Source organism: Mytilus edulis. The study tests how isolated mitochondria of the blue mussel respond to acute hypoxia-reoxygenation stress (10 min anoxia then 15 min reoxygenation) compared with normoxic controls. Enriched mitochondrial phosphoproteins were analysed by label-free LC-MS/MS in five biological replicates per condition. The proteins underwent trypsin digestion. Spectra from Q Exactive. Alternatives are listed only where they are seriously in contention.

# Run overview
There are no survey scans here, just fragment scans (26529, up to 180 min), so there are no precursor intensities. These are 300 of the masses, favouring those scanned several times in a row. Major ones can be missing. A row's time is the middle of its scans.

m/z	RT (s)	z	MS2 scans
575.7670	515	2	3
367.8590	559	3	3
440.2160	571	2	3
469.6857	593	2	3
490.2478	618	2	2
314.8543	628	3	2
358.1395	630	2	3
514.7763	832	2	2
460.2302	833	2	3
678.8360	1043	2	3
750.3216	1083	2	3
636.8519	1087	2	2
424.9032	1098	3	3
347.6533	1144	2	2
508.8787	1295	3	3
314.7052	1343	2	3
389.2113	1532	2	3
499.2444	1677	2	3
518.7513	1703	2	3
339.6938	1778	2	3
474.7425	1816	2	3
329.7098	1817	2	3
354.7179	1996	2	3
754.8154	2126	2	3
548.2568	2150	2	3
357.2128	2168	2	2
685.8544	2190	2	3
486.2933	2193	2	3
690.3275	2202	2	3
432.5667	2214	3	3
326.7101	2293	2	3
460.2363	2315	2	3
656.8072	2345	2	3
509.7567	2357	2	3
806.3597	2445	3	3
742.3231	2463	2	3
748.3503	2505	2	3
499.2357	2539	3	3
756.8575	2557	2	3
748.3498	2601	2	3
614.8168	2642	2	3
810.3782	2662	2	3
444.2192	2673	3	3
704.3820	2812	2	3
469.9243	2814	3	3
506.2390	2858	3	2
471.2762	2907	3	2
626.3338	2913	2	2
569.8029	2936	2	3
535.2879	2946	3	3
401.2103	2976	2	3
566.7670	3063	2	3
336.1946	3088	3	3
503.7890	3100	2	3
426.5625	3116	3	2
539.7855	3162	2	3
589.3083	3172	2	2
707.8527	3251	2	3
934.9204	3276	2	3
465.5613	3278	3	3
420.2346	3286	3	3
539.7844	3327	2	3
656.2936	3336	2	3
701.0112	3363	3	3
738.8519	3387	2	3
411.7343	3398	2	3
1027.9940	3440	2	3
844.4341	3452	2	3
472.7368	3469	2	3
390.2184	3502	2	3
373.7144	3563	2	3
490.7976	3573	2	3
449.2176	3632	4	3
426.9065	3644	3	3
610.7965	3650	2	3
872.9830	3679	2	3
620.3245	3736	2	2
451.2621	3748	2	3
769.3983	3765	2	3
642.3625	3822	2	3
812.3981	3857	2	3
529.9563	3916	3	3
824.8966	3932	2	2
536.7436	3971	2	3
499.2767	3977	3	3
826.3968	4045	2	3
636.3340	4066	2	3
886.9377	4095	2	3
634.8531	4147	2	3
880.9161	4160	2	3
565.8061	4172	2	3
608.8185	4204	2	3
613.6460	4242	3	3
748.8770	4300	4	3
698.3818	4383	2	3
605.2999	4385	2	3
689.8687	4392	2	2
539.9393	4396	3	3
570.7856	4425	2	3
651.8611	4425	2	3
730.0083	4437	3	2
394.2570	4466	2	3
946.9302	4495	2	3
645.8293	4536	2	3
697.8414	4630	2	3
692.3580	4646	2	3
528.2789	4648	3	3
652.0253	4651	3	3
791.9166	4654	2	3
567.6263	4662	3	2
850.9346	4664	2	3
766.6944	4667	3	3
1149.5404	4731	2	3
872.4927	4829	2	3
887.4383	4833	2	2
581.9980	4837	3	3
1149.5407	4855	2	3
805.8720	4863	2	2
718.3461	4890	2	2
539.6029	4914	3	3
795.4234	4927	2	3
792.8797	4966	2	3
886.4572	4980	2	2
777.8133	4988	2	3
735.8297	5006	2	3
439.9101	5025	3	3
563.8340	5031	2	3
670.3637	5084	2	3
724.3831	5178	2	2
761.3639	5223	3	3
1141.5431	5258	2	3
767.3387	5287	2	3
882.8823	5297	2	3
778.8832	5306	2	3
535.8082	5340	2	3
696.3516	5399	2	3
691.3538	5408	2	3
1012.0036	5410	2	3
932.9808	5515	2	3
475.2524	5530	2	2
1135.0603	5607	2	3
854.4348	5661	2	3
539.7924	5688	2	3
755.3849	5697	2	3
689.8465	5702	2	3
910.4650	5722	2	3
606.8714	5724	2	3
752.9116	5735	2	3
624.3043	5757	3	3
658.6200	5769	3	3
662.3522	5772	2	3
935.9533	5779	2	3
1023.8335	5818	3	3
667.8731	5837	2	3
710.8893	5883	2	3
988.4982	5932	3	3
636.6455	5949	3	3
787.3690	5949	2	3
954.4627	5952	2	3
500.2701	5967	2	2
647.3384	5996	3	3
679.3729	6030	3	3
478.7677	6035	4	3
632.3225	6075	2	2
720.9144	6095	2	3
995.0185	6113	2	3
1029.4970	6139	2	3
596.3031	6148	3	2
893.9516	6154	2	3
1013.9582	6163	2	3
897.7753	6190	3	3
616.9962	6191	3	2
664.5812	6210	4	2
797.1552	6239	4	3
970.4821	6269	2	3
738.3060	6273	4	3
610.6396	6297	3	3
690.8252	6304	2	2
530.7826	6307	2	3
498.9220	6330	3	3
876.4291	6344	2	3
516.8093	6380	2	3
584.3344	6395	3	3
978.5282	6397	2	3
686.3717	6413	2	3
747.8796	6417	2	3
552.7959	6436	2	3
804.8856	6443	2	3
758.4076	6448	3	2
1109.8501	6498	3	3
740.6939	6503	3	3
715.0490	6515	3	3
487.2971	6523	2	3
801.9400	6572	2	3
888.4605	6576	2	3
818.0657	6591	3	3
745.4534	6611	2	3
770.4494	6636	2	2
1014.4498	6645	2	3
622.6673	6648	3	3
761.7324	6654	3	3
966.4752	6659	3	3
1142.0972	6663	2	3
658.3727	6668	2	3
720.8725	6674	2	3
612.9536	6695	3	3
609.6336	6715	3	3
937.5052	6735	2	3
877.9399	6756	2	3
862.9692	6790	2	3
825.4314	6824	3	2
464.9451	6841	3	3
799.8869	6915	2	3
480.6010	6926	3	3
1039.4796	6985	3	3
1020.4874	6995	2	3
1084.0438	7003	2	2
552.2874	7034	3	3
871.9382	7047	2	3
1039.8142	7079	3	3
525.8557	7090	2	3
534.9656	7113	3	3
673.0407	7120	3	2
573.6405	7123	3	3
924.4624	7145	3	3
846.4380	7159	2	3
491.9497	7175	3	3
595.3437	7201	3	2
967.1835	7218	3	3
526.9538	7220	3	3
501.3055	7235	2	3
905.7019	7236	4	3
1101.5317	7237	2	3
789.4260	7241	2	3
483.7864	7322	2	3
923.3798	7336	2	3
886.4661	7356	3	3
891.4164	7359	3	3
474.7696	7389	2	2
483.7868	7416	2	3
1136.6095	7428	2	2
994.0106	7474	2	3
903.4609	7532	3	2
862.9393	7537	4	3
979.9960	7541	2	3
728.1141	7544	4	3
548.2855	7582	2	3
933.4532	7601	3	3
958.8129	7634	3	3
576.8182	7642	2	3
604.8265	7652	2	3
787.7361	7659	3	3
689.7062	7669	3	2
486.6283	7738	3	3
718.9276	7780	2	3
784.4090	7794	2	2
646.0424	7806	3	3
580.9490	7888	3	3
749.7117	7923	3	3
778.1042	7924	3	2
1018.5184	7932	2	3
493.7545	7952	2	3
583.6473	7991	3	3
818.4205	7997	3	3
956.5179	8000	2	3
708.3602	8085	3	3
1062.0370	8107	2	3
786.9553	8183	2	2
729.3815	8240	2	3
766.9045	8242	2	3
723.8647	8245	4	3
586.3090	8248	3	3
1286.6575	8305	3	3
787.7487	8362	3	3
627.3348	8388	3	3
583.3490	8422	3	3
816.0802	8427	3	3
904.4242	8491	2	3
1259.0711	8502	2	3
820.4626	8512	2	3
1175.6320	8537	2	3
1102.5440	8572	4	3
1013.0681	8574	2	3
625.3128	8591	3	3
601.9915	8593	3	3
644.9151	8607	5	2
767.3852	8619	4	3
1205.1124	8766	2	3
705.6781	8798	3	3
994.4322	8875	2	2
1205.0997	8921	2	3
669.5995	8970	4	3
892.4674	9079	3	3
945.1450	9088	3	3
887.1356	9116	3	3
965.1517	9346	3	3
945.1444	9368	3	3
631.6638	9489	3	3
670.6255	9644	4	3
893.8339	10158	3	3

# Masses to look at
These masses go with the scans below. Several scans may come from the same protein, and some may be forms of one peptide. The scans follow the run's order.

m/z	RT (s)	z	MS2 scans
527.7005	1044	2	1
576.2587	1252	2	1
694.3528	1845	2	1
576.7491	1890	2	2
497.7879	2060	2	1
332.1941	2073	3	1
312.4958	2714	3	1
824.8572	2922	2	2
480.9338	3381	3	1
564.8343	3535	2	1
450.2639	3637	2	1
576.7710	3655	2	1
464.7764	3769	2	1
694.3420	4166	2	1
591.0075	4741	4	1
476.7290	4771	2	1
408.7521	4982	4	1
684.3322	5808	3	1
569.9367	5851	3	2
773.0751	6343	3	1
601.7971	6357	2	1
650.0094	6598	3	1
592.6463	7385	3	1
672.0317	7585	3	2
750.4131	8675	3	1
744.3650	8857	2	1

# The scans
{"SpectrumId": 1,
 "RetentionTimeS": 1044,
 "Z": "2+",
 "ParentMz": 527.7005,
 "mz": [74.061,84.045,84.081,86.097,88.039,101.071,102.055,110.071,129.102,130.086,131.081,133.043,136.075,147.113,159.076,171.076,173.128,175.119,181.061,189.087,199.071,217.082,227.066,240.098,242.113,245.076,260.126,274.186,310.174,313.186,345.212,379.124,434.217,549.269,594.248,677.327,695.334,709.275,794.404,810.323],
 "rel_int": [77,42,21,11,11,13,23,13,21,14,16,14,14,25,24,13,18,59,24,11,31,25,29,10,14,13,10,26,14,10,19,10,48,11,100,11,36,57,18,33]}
Top candidate: EDTDC(+57.02)C(+57.02)VR
Est. probability: 99%
From: Phospholipid scramblase (MEDL_27430, A0A8S3S5J4)
Fragment matches: 175.119 = y1, 274.186 = y2, 434.217 = y3, 594.248 = y4, 709.275 = y5, 810.323 = y6, 245.076 = b2, 227.066 = b2-18, 102.055 = a1, 217.082 = a2, 74.061 = imm. T, 84.045 = imm. E-18, 88.039 = imm. D, 133.043 = imm. C(cam)

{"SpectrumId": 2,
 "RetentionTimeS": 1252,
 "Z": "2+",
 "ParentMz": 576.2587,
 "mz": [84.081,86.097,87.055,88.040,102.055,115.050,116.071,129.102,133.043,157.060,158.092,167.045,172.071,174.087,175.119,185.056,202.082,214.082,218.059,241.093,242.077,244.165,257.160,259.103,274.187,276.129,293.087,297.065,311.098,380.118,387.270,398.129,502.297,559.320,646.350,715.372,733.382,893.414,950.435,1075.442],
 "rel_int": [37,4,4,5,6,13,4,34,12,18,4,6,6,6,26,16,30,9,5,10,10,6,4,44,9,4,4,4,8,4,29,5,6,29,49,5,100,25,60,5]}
Top candidate: SNGC(+57.02)SSGDIVR
Est. probability: 99%
From: Integrin beta (MEDL_40100, A0A8S3T154)
Fragment matches: 175.119 = y1, 274.187 = y2, 387.270 = y3, 502.297 = y4, 559.320 = y5, 646.350 = y6, 733.382 = y7, 893.414 = y8, 950.435 = y9, 202.082 = b2, 259.103 = b3, 158.092 = y1-17, 257.160 = y2-17, 715.372 = y7-18, 185.056 = b2-17, 241.093 = b3-18, 242.077 = b3-17, 174.087 = a2, 172.071 = NG internal, 218.059 = GC(+57.02) internal, 86.097 = imm. L/I, 87.055 = imm. N, 88.040 = imm. D, 133.043 = imm. C(cam)

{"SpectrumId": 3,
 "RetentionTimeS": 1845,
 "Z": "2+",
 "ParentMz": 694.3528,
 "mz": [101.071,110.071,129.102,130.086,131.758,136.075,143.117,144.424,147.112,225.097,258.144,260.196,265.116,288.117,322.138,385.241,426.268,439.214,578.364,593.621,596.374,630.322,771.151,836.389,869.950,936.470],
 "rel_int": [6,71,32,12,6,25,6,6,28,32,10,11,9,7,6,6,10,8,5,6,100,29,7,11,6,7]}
Top candidate: unidentified

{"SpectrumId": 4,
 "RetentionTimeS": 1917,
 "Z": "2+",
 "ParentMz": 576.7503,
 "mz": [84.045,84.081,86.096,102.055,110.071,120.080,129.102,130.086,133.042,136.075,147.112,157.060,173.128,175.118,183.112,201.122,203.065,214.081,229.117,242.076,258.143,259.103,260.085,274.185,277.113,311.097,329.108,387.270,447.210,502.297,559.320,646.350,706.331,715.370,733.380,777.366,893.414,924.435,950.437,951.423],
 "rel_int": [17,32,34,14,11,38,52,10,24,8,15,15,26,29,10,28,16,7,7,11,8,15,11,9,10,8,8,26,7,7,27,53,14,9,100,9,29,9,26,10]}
Against scan 2, this peptide measures about 0.98 Da heavier. Recurring here: scan 2's y2, y3, y4, y5, y6, y7, y8 and y9. Shifted by that mass: that scan's b2 to 203.065, b3 to 260.085.
Top candidate: SN(+0.98)GC(+57.02)SSGDIVR
Est. probability: 98%
From: Integrin beta (MEDL_40100, A0A8S3T154)
Fragment matches: 175.118 = y1, 274.185 = y2, 387.270 = y3, 502.297 = y4, 559.320 = y5, 646.350 = y6, 733.380 = y7, 893.414 = y8, 447.210 = y8^2, 950.437 = y9, 203.065 = b2, 260.085 = b3, 715.370 = y7-18, 242.076 = b3-18, 201.122 = DI-28 internal, 229.117 = DI internal, 86.096 = imm. L/I, 133.042 = imm. C(cam)

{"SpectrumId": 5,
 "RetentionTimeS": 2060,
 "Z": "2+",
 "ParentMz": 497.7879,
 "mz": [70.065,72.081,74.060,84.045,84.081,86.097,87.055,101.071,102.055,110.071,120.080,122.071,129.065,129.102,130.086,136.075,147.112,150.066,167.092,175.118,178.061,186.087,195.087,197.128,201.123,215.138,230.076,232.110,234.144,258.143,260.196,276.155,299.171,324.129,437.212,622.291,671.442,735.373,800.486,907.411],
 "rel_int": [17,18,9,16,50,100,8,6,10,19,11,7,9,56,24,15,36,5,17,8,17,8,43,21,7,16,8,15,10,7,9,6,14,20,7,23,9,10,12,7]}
Top candidate: GHEIGQIIK
Est. probability: 99%
From: Phospholipid scramblase (MEDL_27430, A0A8S3S5J4)
Fragment matches: 147.112 = y1, 260.196 = y2, 671.442 = y6, 800.486 = y7, 195.087 = b2, 324.129 = b3, 437.212 = b4, 622.291 = b6, 735.373 = b7, 129.102 = y1-18, 130.086 = y1-17, 167.092 = a2, 186.087 = GQ internal, 299.171 = IGQ internal, 84.045 = imm. E-18, 84.081 = imm. K-17, 86.097 = imm. L/I, 101.071 = imm. Q, 102.055 = imm. E, 110.071 = imm. H

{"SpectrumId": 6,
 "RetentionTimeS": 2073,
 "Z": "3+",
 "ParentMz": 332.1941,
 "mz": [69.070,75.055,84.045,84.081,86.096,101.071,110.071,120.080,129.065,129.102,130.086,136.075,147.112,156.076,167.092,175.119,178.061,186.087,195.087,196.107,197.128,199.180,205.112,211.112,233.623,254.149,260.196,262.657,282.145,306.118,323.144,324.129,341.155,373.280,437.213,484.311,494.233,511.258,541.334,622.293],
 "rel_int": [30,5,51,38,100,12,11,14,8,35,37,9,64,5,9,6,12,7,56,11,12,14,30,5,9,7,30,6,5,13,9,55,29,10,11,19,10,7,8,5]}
Same neutral mass as scan 5, in a different charge state and at about the same time. The peaks in common include that scan's b2, b3, b4, b6, y1 and y2.
Top candidate: GHEIGQIIK
Est. probability: 99%
From: Phospholipid scramblase (MEDL_27430, A0A8S3S5J4)
Fragment matches: 147.112 = y1, 260.196 = y2, 373.280 = y3, 195.087 = b2, 324.129 = b3, 437.213 = b4, 494.233 = b5, 622.293 = b6, 129.102 = y1-18, 130.086 = y1-17, 484.311 = y4-17, 541.334 = y5-17, 306.118 = b3-18, 167.092 = a2, 186.087 = GQ internal, 84.045 = imm. E-18, 84.081 = imm. K-17, 86.096 = imm. L/I, 101.071 = imm. Q, 110.071 = imm. H

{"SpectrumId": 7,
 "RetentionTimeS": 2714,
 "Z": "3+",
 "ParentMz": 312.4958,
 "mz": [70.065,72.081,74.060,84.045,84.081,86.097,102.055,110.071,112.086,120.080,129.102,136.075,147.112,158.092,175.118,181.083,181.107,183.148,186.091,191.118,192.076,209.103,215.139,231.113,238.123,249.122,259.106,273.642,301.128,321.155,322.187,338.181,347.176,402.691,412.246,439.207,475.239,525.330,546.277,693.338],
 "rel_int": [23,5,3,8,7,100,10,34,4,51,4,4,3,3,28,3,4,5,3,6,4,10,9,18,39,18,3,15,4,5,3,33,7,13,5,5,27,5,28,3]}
Top candidate: LEFAHYR
Est. probability: 99%
From: procollagen-proline 4-dioxygenase (MEDL_30226, A0A8S3S615)
Fragment matches: 175.118 = y1, 338.181 = y2, 475.239 = y3, 238.123 = y3^2, 546.277 = y4, 273.642 = y4^2, 693.338 = y5, 347.176 = y5^2, 158.092 = y1-17, 321.155 = y2-17, 402.691 = y6-18^2, 215.139 = a2, 181.107 = AH-28 internal, 209.103 = AH internal, 301.128 = HY internal, 84.045 = imm. E-18, 86.097 = imm. L/I, 102.055 = imm. E, 110.071 = imm. H, 112.086 = imm. R-17, 120.080 = imm. F, 136.075 = imm. Y

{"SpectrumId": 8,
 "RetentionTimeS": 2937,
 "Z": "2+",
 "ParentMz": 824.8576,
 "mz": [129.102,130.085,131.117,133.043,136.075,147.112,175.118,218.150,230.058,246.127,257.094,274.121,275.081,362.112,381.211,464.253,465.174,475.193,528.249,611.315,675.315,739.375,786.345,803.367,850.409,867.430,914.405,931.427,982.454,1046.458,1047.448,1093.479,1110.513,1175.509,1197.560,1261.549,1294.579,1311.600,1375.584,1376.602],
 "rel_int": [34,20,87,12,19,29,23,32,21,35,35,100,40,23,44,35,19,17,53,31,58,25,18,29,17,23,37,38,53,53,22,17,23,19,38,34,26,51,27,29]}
Top candidate: LC(+57.02)NSQDQQFM(+15.99)YAK
Est. probability: 99%
From: Phospholipid scramblase (MEDL_27430, A0A8S3S5J4)
Fragment matches: 147.112 = y1, 218.150 = y2, 381.211 = y3, 528.249 = y4, 675.315 = y5, 803.367 = y6, 931.427 = y7, 1046.458 = y8, 1261.549 = y10, 1375.584 = y11, 274.121 = b2, 475.193 = b4, 129.102 = y1-18, 130.085 = y1-17, 611.315 = y5-64, 739.375 = y6-64, 786.345 = y6-17, 867.430 = y7-64, 914.405 = y7-17, 982.454 = y8-64, 1110.513 = y9-64, 246.127 = a2, 275.081 = C(+57.02)N internal, 362.112 = C(+57.02)NS internal, 133.043 = imm. C(cam), 136.075 = imm. Y

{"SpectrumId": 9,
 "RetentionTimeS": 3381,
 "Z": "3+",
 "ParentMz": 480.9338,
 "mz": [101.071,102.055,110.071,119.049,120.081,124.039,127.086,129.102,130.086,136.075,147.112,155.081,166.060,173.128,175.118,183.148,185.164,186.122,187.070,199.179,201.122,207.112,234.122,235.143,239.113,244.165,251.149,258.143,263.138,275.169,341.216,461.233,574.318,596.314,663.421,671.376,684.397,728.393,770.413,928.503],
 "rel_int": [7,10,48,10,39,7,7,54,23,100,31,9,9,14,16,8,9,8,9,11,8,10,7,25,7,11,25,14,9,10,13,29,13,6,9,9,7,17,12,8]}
Top candidate: YVIHTVGPIGEQK
Est. probability: 99%
From: MACROD (MEDL_42945, A0A8S3TII8)
Fragment matches: 147.112 = y1, 275.169 = y2, 461.233 = y4, 574.318 = y5, 671.376 = y6, 728.393 = y7, 928.503 = y9, 263.138 = b2, 770.413 = b7, 129.102 = y1-18, 130.086 = y1-17, 258.143 = y2-17, 596.314 = b5-18, 235.143 = a2, 127.086 = GP-28 internal, 155.081 = GP internal, 173.128 = TV-28 internal, 187.070 = GE internal, 201.122 = TV internal, 239.113 = HT internal, 251.149 = IH internal, 101.071 = imm. Q, 102.055 = imm. E, 110.071 = imm. H, 136.075 = imm. Y

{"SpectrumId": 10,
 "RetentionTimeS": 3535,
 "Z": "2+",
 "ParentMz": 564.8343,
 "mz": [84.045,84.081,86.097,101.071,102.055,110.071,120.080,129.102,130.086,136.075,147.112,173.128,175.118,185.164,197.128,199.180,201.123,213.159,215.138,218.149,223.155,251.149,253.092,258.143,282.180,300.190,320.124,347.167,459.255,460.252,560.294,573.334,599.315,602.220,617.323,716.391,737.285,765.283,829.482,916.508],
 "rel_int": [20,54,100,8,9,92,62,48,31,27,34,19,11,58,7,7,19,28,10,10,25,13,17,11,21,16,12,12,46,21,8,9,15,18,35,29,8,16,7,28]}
Top candidate: VLSLVGTPSQK
Est. probability: 99%
From: mitogen-activated protein kinase (MEDL_46140, A0A8S3TJ04)
Fragment matches: 147.112 = y1, 459.255 = y4, 617.323 = y6, 716.391 = y7, 829.482 = y8, 916.508 = y9, 213.159 = b2, 300.190 = b3, 129.102 = y1-18, 130.086 = y1-17, 258.143 = y2-17, 599.315 = y6-18, 282.180 = b3-18, 185.164 = a2, 173.128 = LS-28 internal, 201.123 = LS internal, 84.045 = imm. Q-17, 84.081 = imm. K-17, 86.097 = imm. L/I, 101.071 = imm. Q

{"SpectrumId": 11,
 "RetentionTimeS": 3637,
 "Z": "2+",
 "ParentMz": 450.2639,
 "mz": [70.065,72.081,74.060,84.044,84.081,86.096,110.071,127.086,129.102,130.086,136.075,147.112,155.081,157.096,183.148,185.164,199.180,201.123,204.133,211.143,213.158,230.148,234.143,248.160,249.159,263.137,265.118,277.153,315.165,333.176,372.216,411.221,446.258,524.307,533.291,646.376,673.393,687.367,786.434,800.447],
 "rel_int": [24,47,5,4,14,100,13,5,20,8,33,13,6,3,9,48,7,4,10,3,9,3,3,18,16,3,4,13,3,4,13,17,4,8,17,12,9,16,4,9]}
Top candidate: VGPLSLEGK
Est. probability: 99%
From: Uncharacterized protein (MEDL_13136, A0A8S3QTW6)
Fragment matches: 147.112 = y1, 204.133 = y2, 333.176 = y3, 446.258 = y4, 533.291 = y5, 646.376 = y6, 372.216 = y7^2, 800.447 = y8, 157.096 = b2, 130.086 = y1-17, 315.165 = y3-18, 129.102 = a2, 127.086 = GP-28 internal, 155.081 = GP internal, 183.148 = PL-28 internal, 201.123 = LS internal, 211.143 = PL internal, 70.065 = imm. P, 72.081 = imm. V, 84.044 = imm. E-18, 84.081 = imm. K-17, 86.096 = imm. L/I

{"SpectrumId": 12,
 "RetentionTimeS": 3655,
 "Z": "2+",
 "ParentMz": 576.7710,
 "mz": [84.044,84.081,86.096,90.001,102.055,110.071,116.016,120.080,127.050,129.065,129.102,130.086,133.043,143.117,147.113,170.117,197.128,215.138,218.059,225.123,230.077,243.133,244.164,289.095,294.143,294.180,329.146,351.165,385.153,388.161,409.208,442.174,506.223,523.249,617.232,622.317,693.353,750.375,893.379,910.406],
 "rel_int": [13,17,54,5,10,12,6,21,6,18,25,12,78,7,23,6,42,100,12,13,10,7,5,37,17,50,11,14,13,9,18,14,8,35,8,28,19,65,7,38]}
Top candidate: EIC(+57.02)GAVNDFK
Est. probability: 99%
From: Phospholipid scramblase (MEDL_27430, A0A8S3S5J4)
Fragment matches: 147.113 = y1, 294.180 = y2, 409.208 = y3, 523.249 = y4, 622.317 = y5, 693.353 = y6, 750.375 = y7, 910.406 = y8, 243.133 = b2, 129.102 = y1-18, 130.086 = y1-17, 506.223 = y4-17, 893.379 = y8-17, 225.123 = b2-18, 385.153 = b3-18, 442.174 = b4-18, 102.055 = a1, 215.138 = a2, 129.065 = GA internal, 218.059 = C(+57.02)G internal, 230.077 = ND internal, 289.095 = C(+57.02)GA internal, 329.146 = VND internal, 388.161 = C(+57.02)GAV internal, 84.044 = imm. E-18, 84.081 = imm. K-17, 86.096 = imm. L/I, 120.080 = imm. F, 133.043 = imm. C(cam)

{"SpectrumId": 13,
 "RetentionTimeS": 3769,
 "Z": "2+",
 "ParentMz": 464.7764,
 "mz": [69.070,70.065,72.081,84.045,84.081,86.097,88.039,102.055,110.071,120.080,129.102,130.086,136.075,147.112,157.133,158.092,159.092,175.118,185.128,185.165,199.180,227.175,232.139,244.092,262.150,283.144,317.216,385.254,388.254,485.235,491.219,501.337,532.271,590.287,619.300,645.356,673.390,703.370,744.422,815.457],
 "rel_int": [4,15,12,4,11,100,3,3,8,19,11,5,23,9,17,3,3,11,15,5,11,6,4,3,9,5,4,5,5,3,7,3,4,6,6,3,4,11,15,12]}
Top candidate: IAAGDIAGIK
Est. probability: 99%
From: procollagen-proline 4-dioxygenase (MEDL_30226, A0A8S3S615)
Fragment matches: 147.112 = y1, 317.216 = y3, 388.254 = y4, 501.337 = y5, 673.390 = y7, 744.422 = y8, 815.457 = y9, 185.128 = b2, 129.102 = y1-18, 130.086 = y1-17, 157.133 = a2, 244.092 = AGD internal, 84.081 = imm. K-17, 86.097 = imm. L/I, 88.039 = imm. D

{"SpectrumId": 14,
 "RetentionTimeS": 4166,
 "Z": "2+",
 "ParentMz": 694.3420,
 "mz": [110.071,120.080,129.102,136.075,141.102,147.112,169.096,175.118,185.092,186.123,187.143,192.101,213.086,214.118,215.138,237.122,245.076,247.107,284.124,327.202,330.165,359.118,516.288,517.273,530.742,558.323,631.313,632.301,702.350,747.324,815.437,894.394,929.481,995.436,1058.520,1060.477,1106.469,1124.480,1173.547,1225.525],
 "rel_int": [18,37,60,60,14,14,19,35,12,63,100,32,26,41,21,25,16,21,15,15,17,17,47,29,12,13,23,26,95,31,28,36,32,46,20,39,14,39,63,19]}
Top candidate: TLDENIADNGGLR
Est. probability: 99%
From: ECE (MEDL_6329, A0A8S3QAV0)
Fragment matches: 175.118 = y1, 516.288 = y5, 631.313 = y6, 702.350 = y7, 815.437 = y8, 929.481 = y9, 1058.520 = y10, 1173.547 = y11, 215.138 = b2, 330.165 = b3, 187.143 = a2, 359.118 = DEN internal

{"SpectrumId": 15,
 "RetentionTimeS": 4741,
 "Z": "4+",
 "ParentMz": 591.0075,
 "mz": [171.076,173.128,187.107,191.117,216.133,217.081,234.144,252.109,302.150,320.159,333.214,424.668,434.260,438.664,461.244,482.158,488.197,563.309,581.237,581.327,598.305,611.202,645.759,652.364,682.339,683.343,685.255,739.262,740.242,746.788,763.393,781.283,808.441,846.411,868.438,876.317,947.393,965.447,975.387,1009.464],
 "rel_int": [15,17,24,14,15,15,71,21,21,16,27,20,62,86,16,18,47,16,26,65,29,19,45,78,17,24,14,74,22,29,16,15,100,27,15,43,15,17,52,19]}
Top candidate: not identified
Several fragments fit a peptide of similar m/z: HNDDEQHVWESDSEAFTVSK, charge 4, m/z 590.76; its peaks: 234.144 = y2, 252.109 = b2, 333.214 = y3, 434.260 = y4, 581.327 = y5, 611.202 = b5, 652.364 = y6, 739.262 = b6, 868.438 = y8, 876.317 = b7, 975.387 = b8

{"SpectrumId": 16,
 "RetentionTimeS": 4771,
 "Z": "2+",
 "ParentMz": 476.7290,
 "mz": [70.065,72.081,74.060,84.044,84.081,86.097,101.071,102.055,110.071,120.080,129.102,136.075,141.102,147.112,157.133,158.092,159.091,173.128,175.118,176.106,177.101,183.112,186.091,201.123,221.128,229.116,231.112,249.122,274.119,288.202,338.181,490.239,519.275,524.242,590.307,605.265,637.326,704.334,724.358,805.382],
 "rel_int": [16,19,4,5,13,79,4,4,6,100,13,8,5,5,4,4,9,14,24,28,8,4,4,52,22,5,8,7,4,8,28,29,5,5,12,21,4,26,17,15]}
Top candidate: FTVDWER
Est. probability: 99%
From: procollagen-proline 4-dioxygenase (MEDL_30226, A0A8S3S615)
Fragment matches: 175.118 = y1, 490.239 = y3, 605.265 = y4, 704.334 = y5, 805.382 = y6, 249.122 = b2, 158.092 = y1-17, 231.112 = b2-18, 221.128 = a2, 173.128 = TV-28 internal, 183.112 = TV-18 internal, 201.123 = TV internal, 72.081 = imm. V, 74.060 = imm. T, 84.044 = imm. E-18, 102.055 = imm. E, 120.080 = imm. F, 159.091 = imm. W

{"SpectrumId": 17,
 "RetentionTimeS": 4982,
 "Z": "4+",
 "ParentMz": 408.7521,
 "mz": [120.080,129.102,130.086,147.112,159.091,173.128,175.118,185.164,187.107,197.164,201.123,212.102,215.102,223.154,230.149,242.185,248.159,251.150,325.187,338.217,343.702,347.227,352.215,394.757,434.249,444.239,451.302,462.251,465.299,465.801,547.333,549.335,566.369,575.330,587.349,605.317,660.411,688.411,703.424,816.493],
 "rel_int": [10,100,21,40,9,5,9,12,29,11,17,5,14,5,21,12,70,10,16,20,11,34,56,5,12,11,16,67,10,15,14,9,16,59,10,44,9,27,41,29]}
Top candidate: KLPNLHLIQLDVTK
Est. probability: 99%
From: E1.1.1.30 (MEDL_68678, A0A8S3VJH1)
Fragment matches: 147.112 = y1, 248.159 = y2, 347.227 = y3, 462.251 = y4, 575.330 = y5, 242.185 = b2, 566.369 = b5, 703.424 = b6, 352.215 = b6^2, 465.299 = b8^2, 129.102 = y1-18, 130.086 = y1-17, 230.149 = y2-18, 444.239 = y4-18, 549.335 = b5-17, 343.702 = b6-17^2, 816.493 = prec^2, 173.128 = VT-28 internal, 187.107 = DV-28 internal, 201.123 = VT internal, 212.102 = PN internal, 215.102 = DV internal, 223.154 = LH-28 internal, 251.150 = LH internal, 325.187 = LPN internal, 688.411 = PNLHLI internal

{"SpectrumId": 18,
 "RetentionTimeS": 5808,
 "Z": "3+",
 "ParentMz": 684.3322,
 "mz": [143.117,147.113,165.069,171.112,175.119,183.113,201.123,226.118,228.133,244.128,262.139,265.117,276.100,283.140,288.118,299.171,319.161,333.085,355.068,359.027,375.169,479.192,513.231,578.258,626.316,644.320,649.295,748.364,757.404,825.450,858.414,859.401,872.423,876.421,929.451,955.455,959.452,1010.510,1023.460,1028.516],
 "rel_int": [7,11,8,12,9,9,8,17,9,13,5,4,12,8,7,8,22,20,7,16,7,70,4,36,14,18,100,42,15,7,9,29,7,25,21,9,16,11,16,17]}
Top candidate: DKTEGLLDGVM(+15.99)QVAVC(+71.04)GTQ
Est. probability: 65%
From: Integrin beta (MEDL_40100, A0A8S3T154), if the peptide is right
Fragment matches: 479.192 = y4, 578.258 = y5, 649.295 = y6, 748.364 = y7, 876.421 = y8, 1023.460 = y9, 244.128 = b2, 644.320 = b6, 757.404 = b7, 872.423 = b8, 929.451 = b9, 1028.516 = b10, 288.118 = y3-17, 858.414 = y8-18, 859.401 = y8-17, 959.452 = y9-64, 226.118 = b2-18, 513.231 = b5-18, 626.316 = b6-18, 1010.510 = b10-18, 143.117 = GL-28 internal, 171.112 = GL internal, 228.133 = QV internal, 276.100 = M(+15.99)Q internal, 299.171 = QVA internal, 375.169 = VM(+15.99)Q internal

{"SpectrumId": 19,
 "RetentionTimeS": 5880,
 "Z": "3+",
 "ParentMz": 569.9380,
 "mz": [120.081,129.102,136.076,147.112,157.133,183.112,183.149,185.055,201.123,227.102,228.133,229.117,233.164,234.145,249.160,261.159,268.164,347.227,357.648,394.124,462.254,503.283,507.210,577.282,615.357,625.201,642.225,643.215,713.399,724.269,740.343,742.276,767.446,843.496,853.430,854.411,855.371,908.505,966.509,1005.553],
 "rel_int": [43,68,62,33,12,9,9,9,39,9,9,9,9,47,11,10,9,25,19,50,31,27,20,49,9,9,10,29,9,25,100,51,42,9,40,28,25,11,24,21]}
Top candidate: unassigned

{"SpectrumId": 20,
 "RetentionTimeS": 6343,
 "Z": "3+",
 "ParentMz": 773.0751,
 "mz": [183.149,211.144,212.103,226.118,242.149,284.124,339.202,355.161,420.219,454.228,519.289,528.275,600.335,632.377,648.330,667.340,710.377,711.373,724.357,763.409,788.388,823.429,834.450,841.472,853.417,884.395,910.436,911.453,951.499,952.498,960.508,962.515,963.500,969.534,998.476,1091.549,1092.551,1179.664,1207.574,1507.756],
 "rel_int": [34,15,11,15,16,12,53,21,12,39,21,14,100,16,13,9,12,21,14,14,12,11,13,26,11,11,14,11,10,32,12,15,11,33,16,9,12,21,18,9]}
Top candidate: DAPLQDGGVGVEPIQLQPQEVK
Est. probability: 90%
From: Integrin beta (MEDL_40100, A0A8S3T154)
Fragment matches: 600.335 = y5, 841.472 = y7, 969.534 = y8, 1179.664 = y10, 284.124 = b3, 853.417 = b9, 910.436 = b10, 710.377 = y6-18, 711.373 = y6-17, 952.498 = y8-17, 339.202 = PLQ internal, 355.161 = PQE internal, 454.228 = PLQD internal

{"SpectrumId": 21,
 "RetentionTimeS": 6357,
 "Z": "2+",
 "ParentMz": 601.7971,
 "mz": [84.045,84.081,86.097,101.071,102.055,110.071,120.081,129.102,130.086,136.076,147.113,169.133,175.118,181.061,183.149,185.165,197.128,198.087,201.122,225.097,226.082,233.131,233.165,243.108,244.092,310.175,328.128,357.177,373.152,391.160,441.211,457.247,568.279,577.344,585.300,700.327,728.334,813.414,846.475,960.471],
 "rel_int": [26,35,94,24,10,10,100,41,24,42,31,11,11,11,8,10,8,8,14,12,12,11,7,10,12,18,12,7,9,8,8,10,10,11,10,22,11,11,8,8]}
Top candidate: QNFLDQFYK
Est. probability: 99%
From: ECE (MEDL_6329, A0A8S3QAV0)
Fragment matches: 147.113 = y1, 310.175 = y2, 457.247 = y3, 585.300 = y4, 700.327 = y5, 813.414 = y6, 960.471 = y7, 243.108 = b2, 129.102 = y1-18, 130.086 = y1-17, 568.279 = y4-17, 225.097 = b2-18, 226.082 = b2-17, 373.152 = b3-17, 728.334 = b6-18, 101.071 = a1, 244.092 = DQ internal, 357.177 = LDQ internal, 391.160 = DQF internal, 84.045 = imm. Q-17, 84.081 = imm. K-17, 86.097 = imm. L/I, 120.081 = imm. F, 136.076 = imm. Y

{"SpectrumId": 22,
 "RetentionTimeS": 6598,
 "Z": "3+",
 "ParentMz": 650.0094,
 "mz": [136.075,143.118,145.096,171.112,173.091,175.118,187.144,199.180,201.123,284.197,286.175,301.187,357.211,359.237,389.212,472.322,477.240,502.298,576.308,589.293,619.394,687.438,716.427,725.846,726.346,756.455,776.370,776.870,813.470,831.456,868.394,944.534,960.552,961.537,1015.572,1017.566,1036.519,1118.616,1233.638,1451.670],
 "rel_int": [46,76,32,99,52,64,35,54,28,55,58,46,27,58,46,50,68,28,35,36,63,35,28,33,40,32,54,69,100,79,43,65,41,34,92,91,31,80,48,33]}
Top candidate: AVLITGC(+57.02)DTGFGHFIAIR
Est. probability: 99%
From: E1.1.1.30 (MEDL_68678, A0A8S3VJH1)
Fragment matches: 175.118 = y1, 359.237 = y3, 472.322 = y4, 619.394 = y5, 756.455 = y6, 813.470 = y7, 960.552 = y8, 1017.566 = y9, 1118.616 = y10, 1233.638 = y11, 725.846 = y13^2, 776.370 = y14^2, 171.112 = b2, 284.197 = b3, 143.118 = a2, 726.346 = y13^2 isotope, 776.870 = y14^2 isotope

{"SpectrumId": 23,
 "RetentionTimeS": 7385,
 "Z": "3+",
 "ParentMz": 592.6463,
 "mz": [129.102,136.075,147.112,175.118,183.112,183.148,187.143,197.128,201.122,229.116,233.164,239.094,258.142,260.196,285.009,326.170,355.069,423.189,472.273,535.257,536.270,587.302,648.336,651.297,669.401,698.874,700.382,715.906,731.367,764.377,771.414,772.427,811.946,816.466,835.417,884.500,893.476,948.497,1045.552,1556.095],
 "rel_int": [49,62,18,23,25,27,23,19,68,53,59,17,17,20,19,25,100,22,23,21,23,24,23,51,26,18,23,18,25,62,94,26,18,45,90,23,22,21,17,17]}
Top candidate: EVFIGANPLAIDLM(+15.99)EK
Est. probability: 99%
From: mitogen-activated protein kinase (MEDL_46140, A0A8S3TJ04)
Fragment matches: 147.112 = y1, 423.189 = y3, 536.270 = y4, 651.297 = y5, 764.377 = y6, 835.417 = y7, 948.497 = y8, 1045.552 = y9, 229.116 = b2, 731.367 = b7, 129.102 = y1-18, 258.142 = y2-18, 472.273 = y4-64, 587.302 = y5-64, 700.382 = y6-64, 771.414 = y7-64, 884.500 = y8-64, 201.122 = a2

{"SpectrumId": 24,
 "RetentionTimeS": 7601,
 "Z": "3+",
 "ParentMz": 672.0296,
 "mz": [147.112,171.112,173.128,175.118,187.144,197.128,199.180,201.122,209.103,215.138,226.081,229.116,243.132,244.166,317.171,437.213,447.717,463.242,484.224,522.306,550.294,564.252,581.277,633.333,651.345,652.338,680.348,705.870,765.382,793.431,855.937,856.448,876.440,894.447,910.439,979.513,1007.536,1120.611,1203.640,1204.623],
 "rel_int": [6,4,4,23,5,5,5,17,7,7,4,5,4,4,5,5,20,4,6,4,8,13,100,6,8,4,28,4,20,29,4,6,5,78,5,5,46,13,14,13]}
Top candidate: HALDLTNELLTLVPGHDR
Est. probability: 99%
From: procollagen-proline 4-dioxygenase (MEDL_30226, A0A8S3S615)
Fragment matches: 175.118 = y1, 484.224 = y4, 581.277 = y5, 680.348 = y6, 793.431 = y7, 209.103 = b2, 437.213 = b4, 550.294 = b5, 651.345 = b6, 765.382 = b7, 447.717 = b8^2, 1120.611 = b10, 564.252 = y5-17, 633.333 = b6-18, 317.171 = b6-18^2, 1203.640 = b11-18, 1204.623 = b11-17, 1007.536 = prec^2, 187.144 = LT-28 internal, 197.128 = VP internal, 201.122 = LD-28 internal, 215.138 = LT internal, 229.116 = LD internal, 243.132 = EL internal

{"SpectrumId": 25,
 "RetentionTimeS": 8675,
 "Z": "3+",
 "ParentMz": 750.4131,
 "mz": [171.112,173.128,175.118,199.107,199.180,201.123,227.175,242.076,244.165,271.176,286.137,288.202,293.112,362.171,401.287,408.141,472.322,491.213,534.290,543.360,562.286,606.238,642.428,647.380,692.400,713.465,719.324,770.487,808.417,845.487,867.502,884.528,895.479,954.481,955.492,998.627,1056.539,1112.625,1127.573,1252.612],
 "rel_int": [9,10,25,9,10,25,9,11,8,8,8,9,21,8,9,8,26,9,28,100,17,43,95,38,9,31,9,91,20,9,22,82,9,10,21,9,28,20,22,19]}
Top candidate: LKEYLPTYEDLNGAVAALLR
Est. probability: 99%
From: procollagen-proline 4-dioxygenase (MEDL_30226, A0A8S3S615)
Fragment matches: 175.118 = y1, 288.202 = y2, 401.287 = y3, 472.322 = y4, 543.360 = y5, 642.428 = y6, 713.465 = y7, 770.487 = y8, 884.528 = y9, 534.290 = b4, 647.380 = b5, 1252.612 = b10, 271.176 = y2-17, 867.502 = y9-17, 171.112 = AV internal, 199.107 = PT internal, 199.180 = LL-28 internal, 227.175 = LL internal, 293.112 = EY internal, 362.171 = PTY internal, 408.141 = YED internal, 491.213 = PTYE internal, 606.238 = PTYED internal, 719.324 = PTYEDL internal

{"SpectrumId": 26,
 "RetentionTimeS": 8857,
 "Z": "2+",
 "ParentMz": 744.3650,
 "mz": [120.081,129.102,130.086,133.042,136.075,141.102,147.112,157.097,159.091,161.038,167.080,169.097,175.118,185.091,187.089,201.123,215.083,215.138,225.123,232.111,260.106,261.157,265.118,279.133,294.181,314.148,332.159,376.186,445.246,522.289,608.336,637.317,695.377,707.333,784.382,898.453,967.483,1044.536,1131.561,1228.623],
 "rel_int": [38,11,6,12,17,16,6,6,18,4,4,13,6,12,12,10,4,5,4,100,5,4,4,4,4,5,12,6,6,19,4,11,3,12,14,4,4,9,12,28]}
Top candidate: C(+57.02)VPSFLFDFLDK
Est. probability: 99%
From: Choline transporter-like protein (MEDL_15764, A0A8S3R238)
Fragment matches: 147.112 = y1, 522.289 = y4, 637.317 = y5, 784.382 = y6, 1044.536 = y8, 1131.561 = y9, 1228.623 = y10, 260.106 = b2, 129.102 = y1-18, 130.086 = y1-17, 133.042 = a1, 232.111 = a2, 157.097 = PS-28 internal, 167.080 = PS-18 internal, 185.091 = PS internal, 261.157 = FL internal, 314.148 = PSF-18 internal, 332.159 = PSF internal, 376.186 = LFD internal, 445.246 = PSFL internal, 707.333 = PSFLFD internal, 120.081 = imm. F

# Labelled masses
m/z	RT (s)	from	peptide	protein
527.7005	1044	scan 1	EDTDC(+57.02)C(+57.02)VR	Phospholipid scramblase (A0A8S3S5J4)
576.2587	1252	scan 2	SNGC(+57.02)SSGDIVR	Integrin beta (A0A8S3T154)
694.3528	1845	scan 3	unassigned	-
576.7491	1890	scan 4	SN(+0.98)GC(+57.02)SSGDIVR	Integrin beta (A0A8S3T154)
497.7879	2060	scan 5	GHEIGQIIK	Phospholipid scramblase (A0A8S3S5J4)
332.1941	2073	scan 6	GHEIGQIIK	Phospholipid scramblase (A0A8S3S5J4)
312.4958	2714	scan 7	LEFAHYR	procollagen-proline 4-dioxygenase (A0A8S3S615)
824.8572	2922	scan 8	LC(+57.02)NSQDQQFM(+15.99)YAK	Phospholipid scramblase (A0A8S3S5J4)
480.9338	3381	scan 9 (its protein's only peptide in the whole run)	YVIHTVGPIGEQK	MACROD (A0A8S3TII8) (rests on one peptide)
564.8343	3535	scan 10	VLSLVGTPSQK	mitogen-activated protein kinase (A0A8S3TJ04)
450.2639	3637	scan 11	VGPLSLEGK	Uncharacterized protein (A0A8S3QTW6)
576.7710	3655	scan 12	EIC(+57.02)GAVNDFK	Phospholipid scramblase (A0A8S3S5J4)
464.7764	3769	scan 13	IAAGDIAGIK	procollagen-proline 4-dioxygenase (A0A8S3S615)
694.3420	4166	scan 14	TLDENIADNGGLR	ECE (A0A8S3QAV0)
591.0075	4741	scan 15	unassigned	-
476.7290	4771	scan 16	FTVDWER	procollagen-proline 4-dioxygenase (A0A8S3S615)
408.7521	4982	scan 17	KLPNLHLIQLDVTK	E1.1.1.30 (A0A8S3VJH1)
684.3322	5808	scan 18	DKTEGLLDGVM(+15.99)QVAVC(+71.04)GTQ (uncertain)	Integrin beta (A0A8S3T154), if the peptide is right
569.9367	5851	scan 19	unassigned	-
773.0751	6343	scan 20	DAPLQDGGVGVEPIQLQPQEVK	Integrin beta (A0A8S3T154)
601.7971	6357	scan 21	QNFLDQFYK	ECE (A0A8S3QAV0)
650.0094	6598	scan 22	AVLITGC(+57.02)DTGFGHFIAIR	E1.1.1.30 (A0A8S3VJH1)
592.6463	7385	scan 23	EVFIGANPLAIDLM(+15.99)EK	mitogen-activated protein kinase (A0A8S3TJ04)
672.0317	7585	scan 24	HALDLTNELLTLVPGHDR	procollagen-proline 4-dioxygenase (A0A8S3S615)
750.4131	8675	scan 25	LKEYLPTYEDLNGAVAALLR	procollagen-proline 4-dioxygenase (A0A8S3S615)
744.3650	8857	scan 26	C(+57.02)VPSFLFDFLDK	Choline transporter-like protein (A0A8S3R238)

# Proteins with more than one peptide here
- Scans 1, 5, 6, 8 and 12: 4 peptides of Phospholipid scramblase (MEDL_27430, A0A8S3S5J4). These scans cover residues 58-78, 181-189 and 196-205 of its 237 residues.
- Scans 2, 4 and 20: 2 peptides of Integrin beta (MEDL_40100, A0A8S3T154). These scans cover residues 180-190 and 201-222 of its 368 residues. Scan 18 may belong here too.
- Scans 7, 13, 16, 24 and 25: 5 peptides of procollagen-proline 4-dioxygenase (MEDL_30226, A0A8S3S615). These scans cover residues 91-97, 118-137, 149-158, 268-285 and 425-431 of its 586 residues.
- Scans 10 and 23: 2 peptides of mitogen-activated protein kinase (MEDL_46140, A0A8S3TJ04). These scans cover residues 236-246 and 273-288 of its 352 residues.
- Scans 14 and 21: 2 peptides of ECE (MEDL_6329, A0A8S3QAV0). These scans cover residues 360-368 and 510-522 of its 616 residues.
- Scans 17 and 22: 2 peptides of E1.1.1.30 (MEDL_68678, A0A8S3VJH1). These scans cover residues 60-77 and 104-117 of its 366 residues.